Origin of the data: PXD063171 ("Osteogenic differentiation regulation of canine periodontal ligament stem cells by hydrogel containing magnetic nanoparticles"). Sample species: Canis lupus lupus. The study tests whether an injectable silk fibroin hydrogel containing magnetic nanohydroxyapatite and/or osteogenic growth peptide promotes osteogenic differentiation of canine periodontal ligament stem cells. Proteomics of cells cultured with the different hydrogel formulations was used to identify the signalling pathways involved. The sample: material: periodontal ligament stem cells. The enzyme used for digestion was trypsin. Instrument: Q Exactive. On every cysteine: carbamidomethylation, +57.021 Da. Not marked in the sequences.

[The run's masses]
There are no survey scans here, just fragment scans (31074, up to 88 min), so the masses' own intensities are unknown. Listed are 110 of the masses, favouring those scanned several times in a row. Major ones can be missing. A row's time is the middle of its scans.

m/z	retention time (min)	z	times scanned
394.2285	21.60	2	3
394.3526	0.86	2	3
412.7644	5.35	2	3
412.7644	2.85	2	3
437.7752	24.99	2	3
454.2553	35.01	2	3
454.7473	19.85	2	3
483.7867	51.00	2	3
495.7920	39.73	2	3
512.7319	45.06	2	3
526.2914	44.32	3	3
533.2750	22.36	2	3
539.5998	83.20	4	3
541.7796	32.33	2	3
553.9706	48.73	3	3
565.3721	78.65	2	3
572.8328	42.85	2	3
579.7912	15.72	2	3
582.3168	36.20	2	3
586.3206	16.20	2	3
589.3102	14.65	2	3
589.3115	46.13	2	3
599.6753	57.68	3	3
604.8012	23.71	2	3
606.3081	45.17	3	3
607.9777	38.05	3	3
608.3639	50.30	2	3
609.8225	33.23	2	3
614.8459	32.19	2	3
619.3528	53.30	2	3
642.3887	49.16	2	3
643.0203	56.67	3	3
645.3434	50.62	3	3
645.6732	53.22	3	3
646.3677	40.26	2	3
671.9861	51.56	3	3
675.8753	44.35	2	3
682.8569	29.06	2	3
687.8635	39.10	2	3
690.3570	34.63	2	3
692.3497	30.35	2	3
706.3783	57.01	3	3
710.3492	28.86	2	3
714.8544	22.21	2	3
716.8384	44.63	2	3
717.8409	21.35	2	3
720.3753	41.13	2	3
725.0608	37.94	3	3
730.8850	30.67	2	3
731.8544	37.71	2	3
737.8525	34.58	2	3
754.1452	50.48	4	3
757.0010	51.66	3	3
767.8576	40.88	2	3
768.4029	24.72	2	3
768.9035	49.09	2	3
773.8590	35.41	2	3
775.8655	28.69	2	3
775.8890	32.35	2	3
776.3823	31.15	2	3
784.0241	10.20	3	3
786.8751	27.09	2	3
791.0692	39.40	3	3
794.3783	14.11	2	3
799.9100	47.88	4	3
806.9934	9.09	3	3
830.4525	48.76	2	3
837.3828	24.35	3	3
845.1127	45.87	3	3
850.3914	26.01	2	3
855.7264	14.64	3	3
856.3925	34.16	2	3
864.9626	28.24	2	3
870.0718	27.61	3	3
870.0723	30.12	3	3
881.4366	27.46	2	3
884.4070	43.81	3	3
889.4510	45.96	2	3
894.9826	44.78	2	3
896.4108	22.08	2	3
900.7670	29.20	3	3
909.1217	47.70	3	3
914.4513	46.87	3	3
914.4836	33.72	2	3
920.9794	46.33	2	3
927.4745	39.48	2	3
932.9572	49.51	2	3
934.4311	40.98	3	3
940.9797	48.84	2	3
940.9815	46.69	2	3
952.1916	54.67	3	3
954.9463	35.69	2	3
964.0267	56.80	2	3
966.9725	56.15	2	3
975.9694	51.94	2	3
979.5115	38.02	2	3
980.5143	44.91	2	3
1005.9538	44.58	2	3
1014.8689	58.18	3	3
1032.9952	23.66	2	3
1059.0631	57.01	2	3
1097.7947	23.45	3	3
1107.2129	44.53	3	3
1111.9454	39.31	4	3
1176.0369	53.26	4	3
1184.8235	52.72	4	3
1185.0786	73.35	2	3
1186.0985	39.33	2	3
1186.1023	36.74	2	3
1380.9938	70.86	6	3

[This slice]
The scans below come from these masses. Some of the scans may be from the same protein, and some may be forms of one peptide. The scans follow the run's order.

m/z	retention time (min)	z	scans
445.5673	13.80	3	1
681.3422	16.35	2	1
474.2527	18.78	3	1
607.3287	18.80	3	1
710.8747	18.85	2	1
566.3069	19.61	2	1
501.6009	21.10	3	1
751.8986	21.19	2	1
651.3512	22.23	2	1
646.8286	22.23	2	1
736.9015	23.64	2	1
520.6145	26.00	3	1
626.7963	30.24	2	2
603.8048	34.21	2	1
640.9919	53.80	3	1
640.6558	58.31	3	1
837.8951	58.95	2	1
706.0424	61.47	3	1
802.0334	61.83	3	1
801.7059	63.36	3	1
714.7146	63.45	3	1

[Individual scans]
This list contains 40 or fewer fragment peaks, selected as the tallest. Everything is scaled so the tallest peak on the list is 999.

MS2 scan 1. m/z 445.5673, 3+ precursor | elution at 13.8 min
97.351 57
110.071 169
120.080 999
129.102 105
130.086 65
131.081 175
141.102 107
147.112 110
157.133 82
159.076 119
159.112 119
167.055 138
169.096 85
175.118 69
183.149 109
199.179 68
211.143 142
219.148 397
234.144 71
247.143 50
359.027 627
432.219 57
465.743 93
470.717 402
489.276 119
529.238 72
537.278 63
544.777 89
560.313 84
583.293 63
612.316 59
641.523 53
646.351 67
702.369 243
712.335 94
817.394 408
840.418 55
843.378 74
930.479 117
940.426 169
Assignment: FVSAIDGMRPNK [0.99]
From: Scavenger receptor class B member 2 (SCARB2, A0A8C0TQJ6)
Fragment assignments: immonium F at 120.08, y7 at 817.39, a2 at 219.15, y6 at 702.37, y2(2+) at 131.08, internal-SA at 159.08, y8 at 930.48, y1 at 147.11, y1-H2O at 129.10, y8(2+) at 465.74, y10(2+) at 544.78, y1-NH3 at 130.09, b2 at 247.14

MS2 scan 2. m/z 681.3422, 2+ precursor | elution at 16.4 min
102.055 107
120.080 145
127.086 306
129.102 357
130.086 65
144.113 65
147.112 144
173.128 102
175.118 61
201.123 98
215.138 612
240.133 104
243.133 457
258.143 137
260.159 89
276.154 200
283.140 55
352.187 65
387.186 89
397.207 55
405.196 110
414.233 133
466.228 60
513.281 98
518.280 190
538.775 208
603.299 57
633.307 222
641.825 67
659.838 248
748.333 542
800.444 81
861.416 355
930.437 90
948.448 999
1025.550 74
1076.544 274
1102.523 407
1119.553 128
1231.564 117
Assignment: LEK[Carbamyl]SIDDLEEK [0.80]; [Carbamyl]-LEKSIDDLEEK [0.10]
From: Tropomyosin alpha-4 chain (A0A8C0TJQ6)
Fragment assignments for the leading candidate: y8 at 948.45, a2 at 215.14, y6 at 748.33, b2 at 243.13, y9-NH3 at 1102.52, y1-H2O at 129.10, y7 at 861.42, y5 at 633.31, y2 at 276.15, y4 at 518.28, y1 at 147.11, y2-H2O at 258.14, b3 at 414.23, y9 at 1119.55, y10-NH3 at 1231.56, y3 at 405.20, immonium E at 102.06, internal-SI-CO at 173.13, internal-SI at 201.12, y8-H2O at 930.44, y3-H2O at 387.19, y1-NH3 at 130.09, b3-NH3 at 397.21

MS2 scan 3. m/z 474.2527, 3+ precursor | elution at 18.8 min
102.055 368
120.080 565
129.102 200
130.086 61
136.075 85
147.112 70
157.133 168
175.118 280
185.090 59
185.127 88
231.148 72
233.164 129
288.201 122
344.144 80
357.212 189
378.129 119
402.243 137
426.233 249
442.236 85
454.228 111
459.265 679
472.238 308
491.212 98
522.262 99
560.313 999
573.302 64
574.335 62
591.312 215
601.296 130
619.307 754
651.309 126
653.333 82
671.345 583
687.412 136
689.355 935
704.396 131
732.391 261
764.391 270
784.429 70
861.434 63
Assignment: KLDDFIETGNIR [0.99]
From: Scavenger receptor class B member 2 (SCARB2, A0A8C0TQJ6)
Fragment assignments: y5 at 560.31, y6 at 689.36, b5 at 619.31, y4 at 459.27, y6-H2O at 671.35, immonium F at 120.08, immonium E at 102.06, b4 at 472.24, y1 at 175.12, b6 at 732.39, a5 at 591.31, b3 at 357.21, y3 at 402.24, a6 at 704.40, b5-H2O at 601.30, y2 at 288.20, internal-DDF at 378.13, b4-H2O at 454.23, internal-LDDF at 491.21, y4-NH3 at 442.24, internal-LDD at 344.14, y7-H2O at 784.43, b7 at 861.43

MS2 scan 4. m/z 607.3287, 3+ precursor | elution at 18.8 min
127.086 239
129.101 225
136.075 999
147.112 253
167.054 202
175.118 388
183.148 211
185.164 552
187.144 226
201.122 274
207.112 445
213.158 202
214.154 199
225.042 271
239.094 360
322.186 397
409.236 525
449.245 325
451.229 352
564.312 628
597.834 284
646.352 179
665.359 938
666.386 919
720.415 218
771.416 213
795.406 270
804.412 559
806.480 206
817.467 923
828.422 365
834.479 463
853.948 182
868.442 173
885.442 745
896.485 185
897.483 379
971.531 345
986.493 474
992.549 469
Assignment: LVARPEPATGYTLEFR [0.99]
From: Fascin (A0A8C0NCM2)
Fragment assignments: immonium Y at 136.08, y5 at 665.36, b6 at 666.39, y7 at 885.44, y4 at 564.31, y14(2+) at 804.41, a2 at 185.16, y8 at 986.49, b10 at 992.55, b8 at 834.48, y2 at 322.19, y1 at 175.12, y6 at 828.42, y3 at 451.23, y14-H2O(2+) at 795.41, a8 at 806.48, b2 at 213.16, y15(2+) at 853.95

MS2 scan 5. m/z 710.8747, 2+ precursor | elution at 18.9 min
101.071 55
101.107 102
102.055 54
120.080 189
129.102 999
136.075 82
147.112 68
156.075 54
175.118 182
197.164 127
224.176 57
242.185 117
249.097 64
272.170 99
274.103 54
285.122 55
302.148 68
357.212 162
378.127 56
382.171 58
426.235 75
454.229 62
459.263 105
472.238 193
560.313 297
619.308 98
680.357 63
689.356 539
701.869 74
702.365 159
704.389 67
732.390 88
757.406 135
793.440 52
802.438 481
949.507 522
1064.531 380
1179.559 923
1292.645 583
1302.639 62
The same neutral mass as scan 3, in a different charge state and at about the same time. Shared peaks include that scan's b3, b4, b5, b6, y1, y4, y5 and y6.
Assignment: KLDDFIETGNIR [0.99]
From: Scavenger receptor class B member 2 (SCARB2, A0A8C0TQJ6)
Fragment assignments: y10 at 1179.56, y11 at 1292.65, y6 at 689.36, y8 at 949.51, y7 at 802.44, y9 at 1064.53, y5 at 560.31, b4 at 472.24, immonium F at 120.08, y1 at 175.12, b3 at 357.21, p-NH3(2+) at 702.37, b2 at 242.19, y4 at 459.26, a1 at 101.11, b5 at 619.31, b6 at 732.39, p-H2O(2+) at 701.87, b4-H2O at 454.23, b2-H2O at 224.18, internal-DDF at 378.13, immonium E at 102.06

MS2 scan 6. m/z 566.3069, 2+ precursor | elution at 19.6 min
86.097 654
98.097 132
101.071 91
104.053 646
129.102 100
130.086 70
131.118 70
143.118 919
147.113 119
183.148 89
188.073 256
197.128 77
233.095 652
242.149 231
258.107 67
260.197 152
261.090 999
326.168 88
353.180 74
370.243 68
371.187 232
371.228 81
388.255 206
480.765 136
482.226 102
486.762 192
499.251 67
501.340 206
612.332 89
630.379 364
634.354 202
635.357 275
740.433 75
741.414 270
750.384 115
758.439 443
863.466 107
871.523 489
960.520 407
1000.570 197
Assignment: MEIQEIQLK [0.65]; MELQEIQLK [0.30]
From: Tropomyosin alpha-4 chain (A0A8C0TJQ6)
Fragment assignments for the leading candidate: b2 at 261.09, immonium L/I at 86.10, a2 at 233.10, immonium M at 104.05, y7 at 871.52, y6 at 758.44, y5 at 630.38, y6-NH3 at 741.41, internal-IQ at 242.15, y3 at 388.26, y4 at 501.34, y8 at 1000.57, y2 at 260.20, y1 at 147.11, y1-H2O at 129.10, immonium Q at 101.07, y3-NH3 at 371.23, y6-H2O at 740.43, y1-NH3 at 130.09, y3-H2O at 370.24, internal-QE at 258.11, internal-QEIQ at 499.25

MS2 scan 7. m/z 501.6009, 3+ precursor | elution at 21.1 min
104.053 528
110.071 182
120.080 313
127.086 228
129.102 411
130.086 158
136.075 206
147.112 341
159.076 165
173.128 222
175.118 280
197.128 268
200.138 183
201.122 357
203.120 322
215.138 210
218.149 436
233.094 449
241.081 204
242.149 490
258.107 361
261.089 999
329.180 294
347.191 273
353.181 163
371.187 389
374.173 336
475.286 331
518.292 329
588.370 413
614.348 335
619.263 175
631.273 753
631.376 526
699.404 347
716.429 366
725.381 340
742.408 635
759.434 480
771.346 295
Assignment: MEIQEIQLK[Carbamyl]EAK [0.80]; MELQEIQLK[Carbamyl]EAK [0.10]
From: Tropomyosin alpha-4 chain (A0A8C0TJQ6)
Fragment assignments for the leading candidate: b2 at 261.09, b5 at 631.27, y6-NH3 at 742.41, immonium M at 104.05, y5 at 631.38, internal-IQ at 242.15, y6 at 759.43, a2 at 233.09, y2 at 218.15, y1-H2O at 129.10, internal-QE at 258.11, y2-NH3 at 201.12, y1 at 147.11, b3 at 374.17, y5-NH3 at 614.35, y4 at 518.29, y3-H2O at 329.18, y3 at 347.19, y2-H2O at 200.14, y1-NH3 at 130.09

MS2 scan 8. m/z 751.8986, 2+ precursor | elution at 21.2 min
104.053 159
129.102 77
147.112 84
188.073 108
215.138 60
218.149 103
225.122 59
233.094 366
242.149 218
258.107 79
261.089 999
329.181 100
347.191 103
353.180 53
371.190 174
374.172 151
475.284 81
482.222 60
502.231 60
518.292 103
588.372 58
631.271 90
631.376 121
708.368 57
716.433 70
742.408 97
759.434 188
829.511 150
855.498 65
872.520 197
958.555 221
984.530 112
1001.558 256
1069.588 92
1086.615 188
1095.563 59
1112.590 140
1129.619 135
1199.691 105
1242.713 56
Assignment: MEIQEIQLK[Carbamyl]EAK [0.80]; MELQEIQLK[Carbamyl]EAK [0.10]
From: Tropomyosin alpha-4 chain (A0A8C0TJQ6)
Fragment assignments for the leading candidate: b2 at 261.09, a2 at 233.09, y8 at 1001.56, internal-IQ at 242.15, y7 at 872.52, y6 at 759.43, internal-EIQ at 371.19, immonium M at 104.05, b3 at 374.17, y9-NH3 at 1112.59, y9 at 1129.62, y5 at 631.38, y8-NH3 at 984.53, y4 at 518.29, y2 at 218.15, y3 at 347.19, y3-H2O at 329.18, y6-NH3 at 742.41, b5 at 631.27, y1 at 147.11, internal-QE at 258.11, y1-H2O at 129.10, y7-NH3 at 855.50, b4 at 502.23, y10 at 1242.71, internal-EIQ-H2O at 353.18

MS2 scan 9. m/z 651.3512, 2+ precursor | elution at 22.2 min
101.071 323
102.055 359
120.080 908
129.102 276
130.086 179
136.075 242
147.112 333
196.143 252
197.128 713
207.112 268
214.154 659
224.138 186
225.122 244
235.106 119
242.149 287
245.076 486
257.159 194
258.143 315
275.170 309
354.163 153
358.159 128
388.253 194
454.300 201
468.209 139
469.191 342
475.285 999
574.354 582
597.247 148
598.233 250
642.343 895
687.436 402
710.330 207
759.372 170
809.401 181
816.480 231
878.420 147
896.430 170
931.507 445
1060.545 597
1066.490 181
Assignment: QLEDELVSLQK [0.99]
From: Tropomyosin alpha-4 chain (A0A8C0TJQ6)
Fragment assignments: y4 at 475.29, p-H2O(2+) at 642.34, a2 at 214.15, y9 at 1060.55, y5 at 574.35, internal-ED at 245.08, y8 at 931.51, y6 at 687.44, immonium E at 102.06, b4-NH3 at 469.19, y1 at 147.11, a1 at 101.07, y2-NH3 at 258.14, y2 at 275.17, b2 at 242.15, y1-H2O at 129.10, b5-NH3 at 598.23, b2-NH3 at 225.12, y7 at 816.48, b6-H2O at 710.33, y3 at 388.25, y2-H2O at 257.16, b2-H2O at 224.14, b7-H2O at 809.40, y1-NH3 at 130.09, b8-H2O at 896.43, b3-NH3 at 354.16, b5-H2O at 597.25, b4-H2O at 468.21, internal-LED at 358.16

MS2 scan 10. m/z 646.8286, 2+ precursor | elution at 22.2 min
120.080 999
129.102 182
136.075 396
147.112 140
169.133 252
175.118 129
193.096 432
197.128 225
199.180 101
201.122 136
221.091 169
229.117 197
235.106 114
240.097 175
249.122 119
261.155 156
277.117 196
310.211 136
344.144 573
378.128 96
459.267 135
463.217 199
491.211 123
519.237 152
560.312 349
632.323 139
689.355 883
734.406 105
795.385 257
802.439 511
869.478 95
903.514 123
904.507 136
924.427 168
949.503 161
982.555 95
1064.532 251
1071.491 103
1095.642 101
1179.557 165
Relative to scan 5, this peptide measures about 128.09 Da lighter. The peaks in common include scan 5's y1, y4, y5, y6, y7, y8, y9 and y10. Moved by the same mass: that scan's b3 to 229.12 (b2 here), b4 to 344.14 (b3 here), b5 to 491.21 (b4 here).
Assignment: LDDFIETGNIR [0.99]
From: Scavenger receptor class B member 2 (SCARB2, A0A8C0TQJ6)
Fragment assignments: immonium F at 120.08, y6 at 689.36, b3 at 344.14, y7 at 802.44, y5 at 560.31, y9 at 1064.53, a4 at 463.22, b2 at 229.12, y10 at 1179.56, y8 at 949.50, a2 at 201.12, y4 at 459.27, y1 at 175.12, b4 at 491.21, internal-DDF at 378.13

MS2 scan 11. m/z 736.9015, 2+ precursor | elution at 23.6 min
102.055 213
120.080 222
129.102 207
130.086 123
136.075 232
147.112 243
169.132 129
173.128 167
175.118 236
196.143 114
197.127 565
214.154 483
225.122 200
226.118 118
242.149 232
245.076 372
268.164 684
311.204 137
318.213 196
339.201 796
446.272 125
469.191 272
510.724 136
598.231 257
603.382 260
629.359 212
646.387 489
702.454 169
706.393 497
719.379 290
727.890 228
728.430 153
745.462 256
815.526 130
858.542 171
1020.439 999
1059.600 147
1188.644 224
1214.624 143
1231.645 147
Against scan 9, the neutral mass is about 171.10 Da heavier. The peaks in common include scan 9's b2 and y1. Moved by the same mass: that scan's y2 to 446.27 (y3 here), y4 to 646.39 (y5 here), y5 to 745.46 (y6 here), y6 to 858.54 (y7 here), y9 to 1231.65 (y10 here).
Assignment: QLEDELVSLQK[Carbamyl]K [0.90]
From: Tropomyosin alpha-4 chain (A0A8C0TJQ6)
Fragment assignments: y5 at 646.39, a2 at 214.15, b4-NH3 at 469.19, b5-NH3 at 598.23, y6 at 745.46, y1 at 147.11, b2 at 242.15, p-H2O(2+) at 727.89, immonium E at 102.06, y5-NH3 at 629.36, y1-H2O at 129.10, b2-NH3 at 225.12, y2 at 318.21, y7 at 858.54, y6-NH3 at 728.43, y10 at 1231.65, y10-NH3 at 1214.62, y3 at 446.27, y1-NH3 at 130.09

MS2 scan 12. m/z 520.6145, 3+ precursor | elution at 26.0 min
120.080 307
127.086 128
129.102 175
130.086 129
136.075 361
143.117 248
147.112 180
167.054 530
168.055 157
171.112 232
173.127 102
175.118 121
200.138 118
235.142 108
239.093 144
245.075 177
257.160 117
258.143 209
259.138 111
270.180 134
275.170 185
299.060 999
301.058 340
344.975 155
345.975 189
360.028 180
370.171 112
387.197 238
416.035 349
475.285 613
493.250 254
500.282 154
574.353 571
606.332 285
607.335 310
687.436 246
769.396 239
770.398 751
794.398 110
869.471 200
Relative to scan 9, this peptide measures about 258.13 Da heavier. The peaks in common include that scan's y1, y2, y4, y5 and y6. Moved by the same mass: scan 9's b2 to 500.28 (b4 here).
Assignment: SK[Carbamyl]QLEDELVSLQK [0.75]; [Carbamyl]-SKQLEDELVSLQK [0.15]
From: Tropomyosin alpha-4 chain (A0A8C0TJQ6)
Fragment assignments for the leading candidate: y4 at 475.29, y5 at 574.35, y6 at 687.44, b3 at 387.20, y2-NH3 at 258.14, y2 at 275.17, y1 at 147.11, y1-H2O at 129.10, b4 at 500.28, y1-NH3 at 130.09, y2-H2O at 257.16, b3-NH3 at 370.17, b2 at 259.14

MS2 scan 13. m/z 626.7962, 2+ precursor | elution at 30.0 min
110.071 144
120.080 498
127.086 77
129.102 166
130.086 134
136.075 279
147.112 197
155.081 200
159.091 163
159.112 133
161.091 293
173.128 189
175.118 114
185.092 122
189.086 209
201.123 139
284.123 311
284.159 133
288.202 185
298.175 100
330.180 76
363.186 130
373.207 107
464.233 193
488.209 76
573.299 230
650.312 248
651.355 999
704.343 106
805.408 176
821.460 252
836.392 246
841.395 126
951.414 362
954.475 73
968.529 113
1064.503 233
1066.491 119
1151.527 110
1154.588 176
Assignment: TSLDWWTTDK [0.99]
From: Scavenger receptor class B member 2 (SCARB2, A0A8C0TQJ6)
Fragment assignments: y7 at 951.41, a2 at 161.09, y5 at 650.31, y6 at 836.39, y8 at 1064.50, b2 at 189.09, y1 at 147.11, y4 at 464.23, y1-H2O at 129.10, immonium W at 159.09, y1-NH3 at 130.09, b3-H2O at 284.16, y3 at 363.19, y9 at 1151.53

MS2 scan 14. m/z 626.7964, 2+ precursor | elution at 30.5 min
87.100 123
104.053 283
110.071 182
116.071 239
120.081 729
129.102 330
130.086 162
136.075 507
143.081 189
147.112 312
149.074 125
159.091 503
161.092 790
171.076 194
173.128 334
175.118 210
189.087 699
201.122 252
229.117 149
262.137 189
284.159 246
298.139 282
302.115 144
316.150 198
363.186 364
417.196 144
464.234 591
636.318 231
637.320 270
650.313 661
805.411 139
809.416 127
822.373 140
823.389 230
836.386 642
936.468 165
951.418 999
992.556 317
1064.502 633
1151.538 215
The same precursor as scan 13. Shared peaks include scan 13's y1, y3, y4, y5, y6, y7, y8 and y9.
Assignment: TSLDWWTTDK [0.99]
From: Scavenger receptor class B member 2 (SCARB2, A0A8C0TQJ6)
Fragment assignments: y7 at 951.42, a2 at 161.09, b2 at 189.09, y5 at 650.31, y6 at 836.39, y8 at 1064.50, y4 at 464.23, immonium W at 159.09, y3 at 363.19, internal-SL-CO at 173.13, y1-H2O at 129.10, y1 at 147.11, internal-SLD-H2O at 298.14, internal-SL at 201.12, b3-H2O at 284.16, y9 at 1151.54, internal-SLD at 316.15, b2-H2O at 171.08, y2 at 262.14, y1-NH3 at 130.09, internal-LD at 229.12, internal-DW at 302.12, b4 at 417.20

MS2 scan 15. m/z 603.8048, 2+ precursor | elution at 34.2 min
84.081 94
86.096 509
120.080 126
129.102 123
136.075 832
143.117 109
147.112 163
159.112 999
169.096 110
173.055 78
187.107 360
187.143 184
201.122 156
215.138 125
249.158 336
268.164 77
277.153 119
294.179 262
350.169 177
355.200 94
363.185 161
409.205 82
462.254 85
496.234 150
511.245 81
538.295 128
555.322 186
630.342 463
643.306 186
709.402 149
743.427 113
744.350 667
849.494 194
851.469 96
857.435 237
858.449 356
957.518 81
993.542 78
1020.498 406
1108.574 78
Assignment: SVYITFSDFK [0.99]
From: Scavenger receptor class B member 2 (SCARB2, A0A8C0TQJ6)
Fragment assignments: a2 at 159.11, immonium Y at 136.08, y6 at 744.35, immonium L/I at 86.10, y8 at 1020.50, b2 at 187.11, y2 at 294.18, y7 at 857.44, y5 at 643.31, internal-IT-CO at 187.14, b3 at 350.17, y1 at 147.11, y4 at 496.23, immonium F at 120.08, internal-IT at 215.14, y1-H2O at 129.10, y2-NH3 at 277.15, b2-H2O at 169.10, immonium K-NH3 at 84.08, y3 at 409.21

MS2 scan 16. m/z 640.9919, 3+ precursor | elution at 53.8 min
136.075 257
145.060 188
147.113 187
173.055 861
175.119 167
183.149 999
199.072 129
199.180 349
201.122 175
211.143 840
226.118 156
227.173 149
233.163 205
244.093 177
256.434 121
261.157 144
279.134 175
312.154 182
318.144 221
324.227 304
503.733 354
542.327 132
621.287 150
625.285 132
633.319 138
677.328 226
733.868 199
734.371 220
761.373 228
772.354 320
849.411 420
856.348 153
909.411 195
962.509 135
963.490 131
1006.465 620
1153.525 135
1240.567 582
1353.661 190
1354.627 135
Assignment: N[Deamidated]GAPIIISFPHFYEADK isolated at M+1 [0.90]
From: Scavenger receptor class B member 2 (SCARB2, A0A8C0TQJ6)
Fragment assignments: internal-PI-CO at 183.15, b2 at 173.06, internal-PI at 211.14, y8 at 1006.47, y10 at 1240.57, y8(2+) at 503.73, y6 at 772.35, internal-PII at 324.23, immonium Y at 136.08, y11(2+) at 677.33, y12(2+)+i at 734.37, y12(2+) at 733.87, y7 at 909.41, y11 at 1353.66, a2 at 145.06, y1 at 147.11, b3 at 244.09, internal-IS at 201.12, internal-GAP at 226.12, y9 at 1153.53, y5 at 625.29

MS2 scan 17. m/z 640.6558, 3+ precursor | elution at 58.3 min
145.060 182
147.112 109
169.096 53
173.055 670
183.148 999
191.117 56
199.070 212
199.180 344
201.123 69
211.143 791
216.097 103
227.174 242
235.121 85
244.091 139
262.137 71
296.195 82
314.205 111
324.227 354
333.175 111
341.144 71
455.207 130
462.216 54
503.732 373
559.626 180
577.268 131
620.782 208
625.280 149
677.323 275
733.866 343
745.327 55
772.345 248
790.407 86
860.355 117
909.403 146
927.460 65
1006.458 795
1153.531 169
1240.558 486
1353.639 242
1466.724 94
Assignment: N[Deamidated]GAPIIISFPHFYEADK [0.95]
From: Scavenger receptor class B member 2 (SCARB2, A0A8C0TQJ6)
Fragment assignments: internal-PI-CO at 183.15, y8 at 1006.46, internal-PI at 211.14, b2 at 173.06, y10 at 1240.56, y8(2+) at 503.73, internal-PII at 324.23, internal-II-CO at 199.18, y12(2+) at 733.87, y11(2+) at 677.32, y6 at 772.35, y11 at 1353.64, internal-II at 227.17, y10(2+) at 620.78, a2 at 145.06, y14(3+) at 559.63, y9 at 1153.53, y5 at 625.28, y7 at 909.40, b3 at 244.09, y9(2+) at 577.27, y7(2+) at 455.21, y3 at 333.18, internal-IIS at 314.21, y1 at 147.11, a3 at 216.10, y12 at 1466.72, y13(2+) at 790.41, internal-IIS-H2O at 296.20, y2 at 262.14, b4 at 341.14, internal-IS at 201.12, internal-PHFYEA at 745.33, y4 at 462.22, internal-AP at 169.10

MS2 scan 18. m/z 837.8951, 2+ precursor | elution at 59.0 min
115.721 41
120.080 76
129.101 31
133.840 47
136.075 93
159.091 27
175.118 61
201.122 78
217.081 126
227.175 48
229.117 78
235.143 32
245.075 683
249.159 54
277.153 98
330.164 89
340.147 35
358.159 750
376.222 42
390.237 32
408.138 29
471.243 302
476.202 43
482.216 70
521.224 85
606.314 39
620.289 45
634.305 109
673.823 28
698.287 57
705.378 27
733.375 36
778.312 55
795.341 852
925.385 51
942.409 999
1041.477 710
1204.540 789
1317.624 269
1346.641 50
Assignment: DEILYVFPSEFCR [0.99]
From: Scavenger receptor class B member 2 (SCARB2, A0A8C0TQJ6)
Fragment assignments: y7 at 942.41, y6 at 795.34, y9 at 1204.54, b3 at 358.16, y8 at 1041.48, b2 at 245.08, b4 at 471.24, y10 at 1317.62, a2 at 217.08, b5 at 634.31, internal-LY at 277.15, immonium Y at 136.08, a3 at 330.16, immonium F at 120.08, y3 at 482.22, y1 at 175.12, y5 at 698.29, y6-NH3 at 778.31, internal-LY-CO at 249.16, y7-NH3 at 925.39, internal-IL at 227.18, internal-LYV at 376.22, a5 at 606.31, b6 at 733.38, b3-H2O at 340.15, internal-ILY at 390.24, a6 at 705.38

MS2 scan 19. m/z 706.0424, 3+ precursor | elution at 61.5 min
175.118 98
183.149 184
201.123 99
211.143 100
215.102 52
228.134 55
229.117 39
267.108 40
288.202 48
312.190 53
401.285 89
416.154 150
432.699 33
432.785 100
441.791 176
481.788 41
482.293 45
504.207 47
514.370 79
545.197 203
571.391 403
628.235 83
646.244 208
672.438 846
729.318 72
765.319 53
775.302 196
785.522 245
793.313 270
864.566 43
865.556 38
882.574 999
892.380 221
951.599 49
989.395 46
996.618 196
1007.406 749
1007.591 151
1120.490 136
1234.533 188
Assignment: DYHETFVDINPLTGIILR [0.99]
From: Scavenger receptor class B member 2 (SCARB2, A0A8C0TQJ6)
Fragment assignments: y8 at 882.57, y6 at 672.44, b8 at 1007.41, y5 at 571.39, b6 at 793.31, y7 at 785.52, b7 at 892.38, b5 at 646.24, b4 at 545.20, b6-H2O at 775.30, y9 at 996.62, b10 at 1234.53, internal-PL-CO at 183.15, y8(2+) at 441.79, b3 at 416.15, b9 at 1120.49, y8-H2O(2+) at 432.79, internal-PL at 211.14, internal-DI-CO at 201.12, y1 at 175.12, y3 at 401.29, b5-H2O at 628.24, y4 at 514.37, internal-IN at 228.13, internal-PLT at 312.19, a6 at 765.32, internal-VD at 215.10, y2 at 288.20, b8(2+) at 504.21, b8-H2O at 989.40, internal-PLTGI at 482.29, y8-H2O at 864.57, internal-HE at 267.11, internal-DI at 229.12, y8-NH3 at 865.56

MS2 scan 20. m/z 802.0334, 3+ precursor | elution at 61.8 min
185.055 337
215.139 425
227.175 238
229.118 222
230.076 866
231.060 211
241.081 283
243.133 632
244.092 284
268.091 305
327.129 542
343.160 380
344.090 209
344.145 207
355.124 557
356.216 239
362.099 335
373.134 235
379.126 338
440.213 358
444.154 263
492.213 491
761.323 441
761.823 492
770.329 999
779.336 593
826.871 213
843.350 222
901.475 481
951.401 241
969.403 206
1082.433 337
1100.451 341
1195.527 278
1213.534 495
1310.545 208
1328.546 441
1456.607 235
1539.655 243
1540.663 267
Assignment: EENLSMHQMLDQTLLELNN[Deamidated]M [0.70]; EENLSMHQMLDQTLLELN[Deamidated]NM [0.20]
From: Tropomyosin alpha-4 chain (A0A8C0TJQ6)
Fragment assignments for the leading candidate: b13-H2O(2+) at 770.33, internal-NN[Deamidated] at 230.08, internal-LE at 243.13, b13(2+) at 779.34, b3-H2O at 355.12, b10 at 1213.53, y4 at 492.21, b11 at 1328.55, internal-TL at 215.14, internal-LNN[Deamidated] at 343.16, b9 at 1100.45, y3 at 379.13, b9-H2O at 1082.43, y3-NH3 at 362.10, internal-EN at 244.09, b2-H2O at 241.08, b10-H2O at 1195.53, b13-NH3 at 1540.66, b13-H2O at 1539.66, b8-H2O at 951.40, internal-LLE at 356.22, internal-LL at 227.18, b3 at 373.13, b12 at 1456.61, internal-LD at 229.12, b14-H2O(2+) at 826.87, b11-H2O at 1310.55, b8 at 969.40

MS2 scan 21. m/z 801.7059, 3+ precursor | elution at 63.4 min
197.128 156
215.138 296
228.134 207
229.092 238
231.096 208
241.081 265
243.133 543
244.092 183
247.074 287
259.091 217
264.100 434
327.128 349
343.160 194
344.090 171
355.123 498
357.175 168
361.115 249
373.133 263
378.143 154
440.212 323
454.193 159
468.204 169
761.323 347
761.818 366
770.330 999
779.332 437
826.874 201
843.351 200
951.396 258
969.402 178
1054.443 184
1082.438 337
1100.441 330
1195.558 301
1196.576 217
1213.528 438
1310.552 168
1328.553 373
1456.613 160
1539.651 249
Assignment: EENLSMHQMLDQTLLELNNM [0.99]
From: Tropomyosin alpha-4 chain (A0A8C0TJQ6)
Fragment assignments: b13-H2O(2+) at 770.33, internal-LE at 243.13, b3-H2O at 355.12, b10 at 1213.53, b13(2+) at 779.33, y2 at 264.10, b11 at 1328.55, b9-H2O at 1082.44, b9 at 1100.44, internal-TL at 215.14, y2-NH3 at 247.07, b2-H2O at 241.08, b3 at 373.13, b8-H2O at 951.40, b13-H2O at 1539.65, y3-NH3 at 361.12, internal-NN at 229.09, b2 at 259.09, a2 at 231.10, internal-NL at 228.13, b14-H2O(2+) at 826.87, internal-EN at 244.09, b8 at 969.40, b4-H2O at 468.20, b11-H2O at 1310.55, internal-ENL at 357.18, b12 at 1456.61, internal-TL-H2O at 197.13, y3 at 378.14

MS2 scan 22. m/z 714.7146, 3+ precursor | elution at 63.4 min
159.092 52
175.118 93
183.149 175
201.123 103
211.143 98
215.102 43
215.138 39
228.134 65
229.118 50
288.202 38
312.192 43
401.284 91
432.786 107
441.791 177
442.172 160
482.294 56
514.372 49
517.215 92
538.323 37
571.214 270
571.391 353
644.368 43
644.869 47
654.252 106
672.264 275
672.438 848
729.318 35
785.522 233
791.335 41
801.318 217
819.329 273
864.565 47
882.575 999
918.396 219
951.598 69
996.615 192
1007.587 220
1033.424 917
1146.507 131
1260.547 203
Against scan 19, this peptide measures about 26.02 Da heavier. The peaks in common include scan 19's y3, y4, y5, y6, y7, y8, y8(2+) and y9. Shifted by that mass: that scan's b3 to 442.17, b4 to 571.21, b5 to 672.26, b6 to 819.33, b7 to 918.40.
Assignment: [Delta:H(2)C(2)]-DYHETFVDINPLTGIILR [0.80]
From: Scavenger receptor class B member 2 (SCARB2, A0A8C0TQJ6), if the peptide is right
Fragment assignments: y8 at 882.58, b8 at 1033.42, y6 at 672.44, y5 at 571.39, b5 at 672.26, b6 at 819.33, b4 at 571.21, y7 at 785.52, b7 at 918.40, b6-H2O at 801.32, b10 at 1260.55, y9 at 996.62, y8(2+) at 441.79, internal-PL-CO at 183.15, b3 at 442.17, b9 at 1146.51, y8-H2O(2+) at 432.79, b5-H2O at 654.25, internal-DI-CO at 201.12, internal-PL at 211.14, y1 at 175.12, b8(2+) at 517.22, y3 at 401.28, internal-IN at 228.13, internal-PLTGI at 482.29, internal-DI at 229.12, y4 at 514.37, y8-H2O at 864.57, internal-VD at 215.10, internal-PLT at 312.19, a6 at 791.34, internal-LT at 215.14, y2 at 288.20

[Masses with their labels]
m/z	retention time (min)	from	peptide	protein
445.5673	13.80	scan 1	FVSAIDGMRPNK	SCARB2
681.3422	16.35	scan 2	LEK[Carbamyl]SIDDLEEK (site uncertain)	Tropomyosin alpha-4 chain (A0A8C0TJQ6)
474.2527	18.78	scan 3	KLDDFIETGNIR	SCARB2
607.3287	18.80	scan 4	LVARPEPATGYTLEFR	Fascin (A0A8C0NCM2)
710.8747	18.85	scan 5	KLDDFIETGNIR	SCARB2
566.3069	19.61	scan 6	MEIQEIQLK (I or L uncertain)	Tropomyosin alpha-4 chain (A0A8C0TJQ6)
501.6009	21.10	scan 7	MEIQEIQLK[Carbamyl]EAK (I or L uncertain)	Tropomyosin alpha-4 chain (A0A8C0TJQ6)
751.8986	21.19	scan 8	MEIQEIQLK[Carbamyl]EAK (I or L uncertain)	Tropomyosin alpha-4 chain (A0A8C0TJQ6)
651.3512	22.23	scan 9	QLEDELVSLQK	Tropomyosin alpha-4 chain (A0A8C0TJQ6)
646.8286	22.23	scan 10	LDDFIETGNIR	SCARB2
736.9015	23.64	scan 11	QLEDELVSLQK[Carbamyl]K	Tropomyosin alpha-4 chain (A0A8C0TJQ6)
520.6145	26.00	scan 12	SK[Carbamyl]QLEDELVSLQK (site uncertain)	Tropomyosin alpha-4 chain (A0A8C0TJQ6)
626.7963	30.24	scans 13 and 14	TSLDWWTTDK	SCARB2
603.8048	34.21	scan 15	SVYITFSDFK	SCARB2
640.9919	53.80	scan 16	N[Deamidated]GAPIIISFPHFYEADK isolated at M+1	SCARB2
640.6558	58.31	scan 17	N[Deamidated]GAPIIISFPHFYEADK	SCARB2
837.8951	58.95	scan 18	DEILYVFPSEFCR	SCARB2
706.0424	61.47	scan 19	DYHETFVDINPLTGIILR	SCARB2
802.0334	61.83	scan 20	EENLSMHQMLDQTLLELNN[Deamidated]M (site uncertain)	Tropomyosin alpha-4 chain (A0A8C0TJQ6)
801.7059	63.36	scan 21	EENLSMHQMLDQTLLELNNM	Tropomyosin alpha-4 chain (A0A8C0TJQ6)
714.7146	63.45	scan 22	[Delta:H(2)C(2)]-DYHETFVDINPLTGIILR (uncertain)	SCARB2, if the peptide is right

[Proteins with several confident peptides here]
- Scans 1, 3, 5, 10, 13, 14, 15, 16, 17, 18 and 19: 8 peptides of Scavenger receptor class B member 2 (SCARB2, A0A8C0TQJ6). These scans cover residues 235-244, 263-285, 331-347, 349-378 and 391-402 of its 478 residues. Scan 22 may belong here too.
- Scans 2, 6, 7, 8, 9, 11, 12, 20 and 21: 7 peptides of Tropomyosin alpha-4 chain (A0A8C0TJQ6). These scans cover residues 120-133, 225-236, 312-322 and 328-347 of its 347 residues.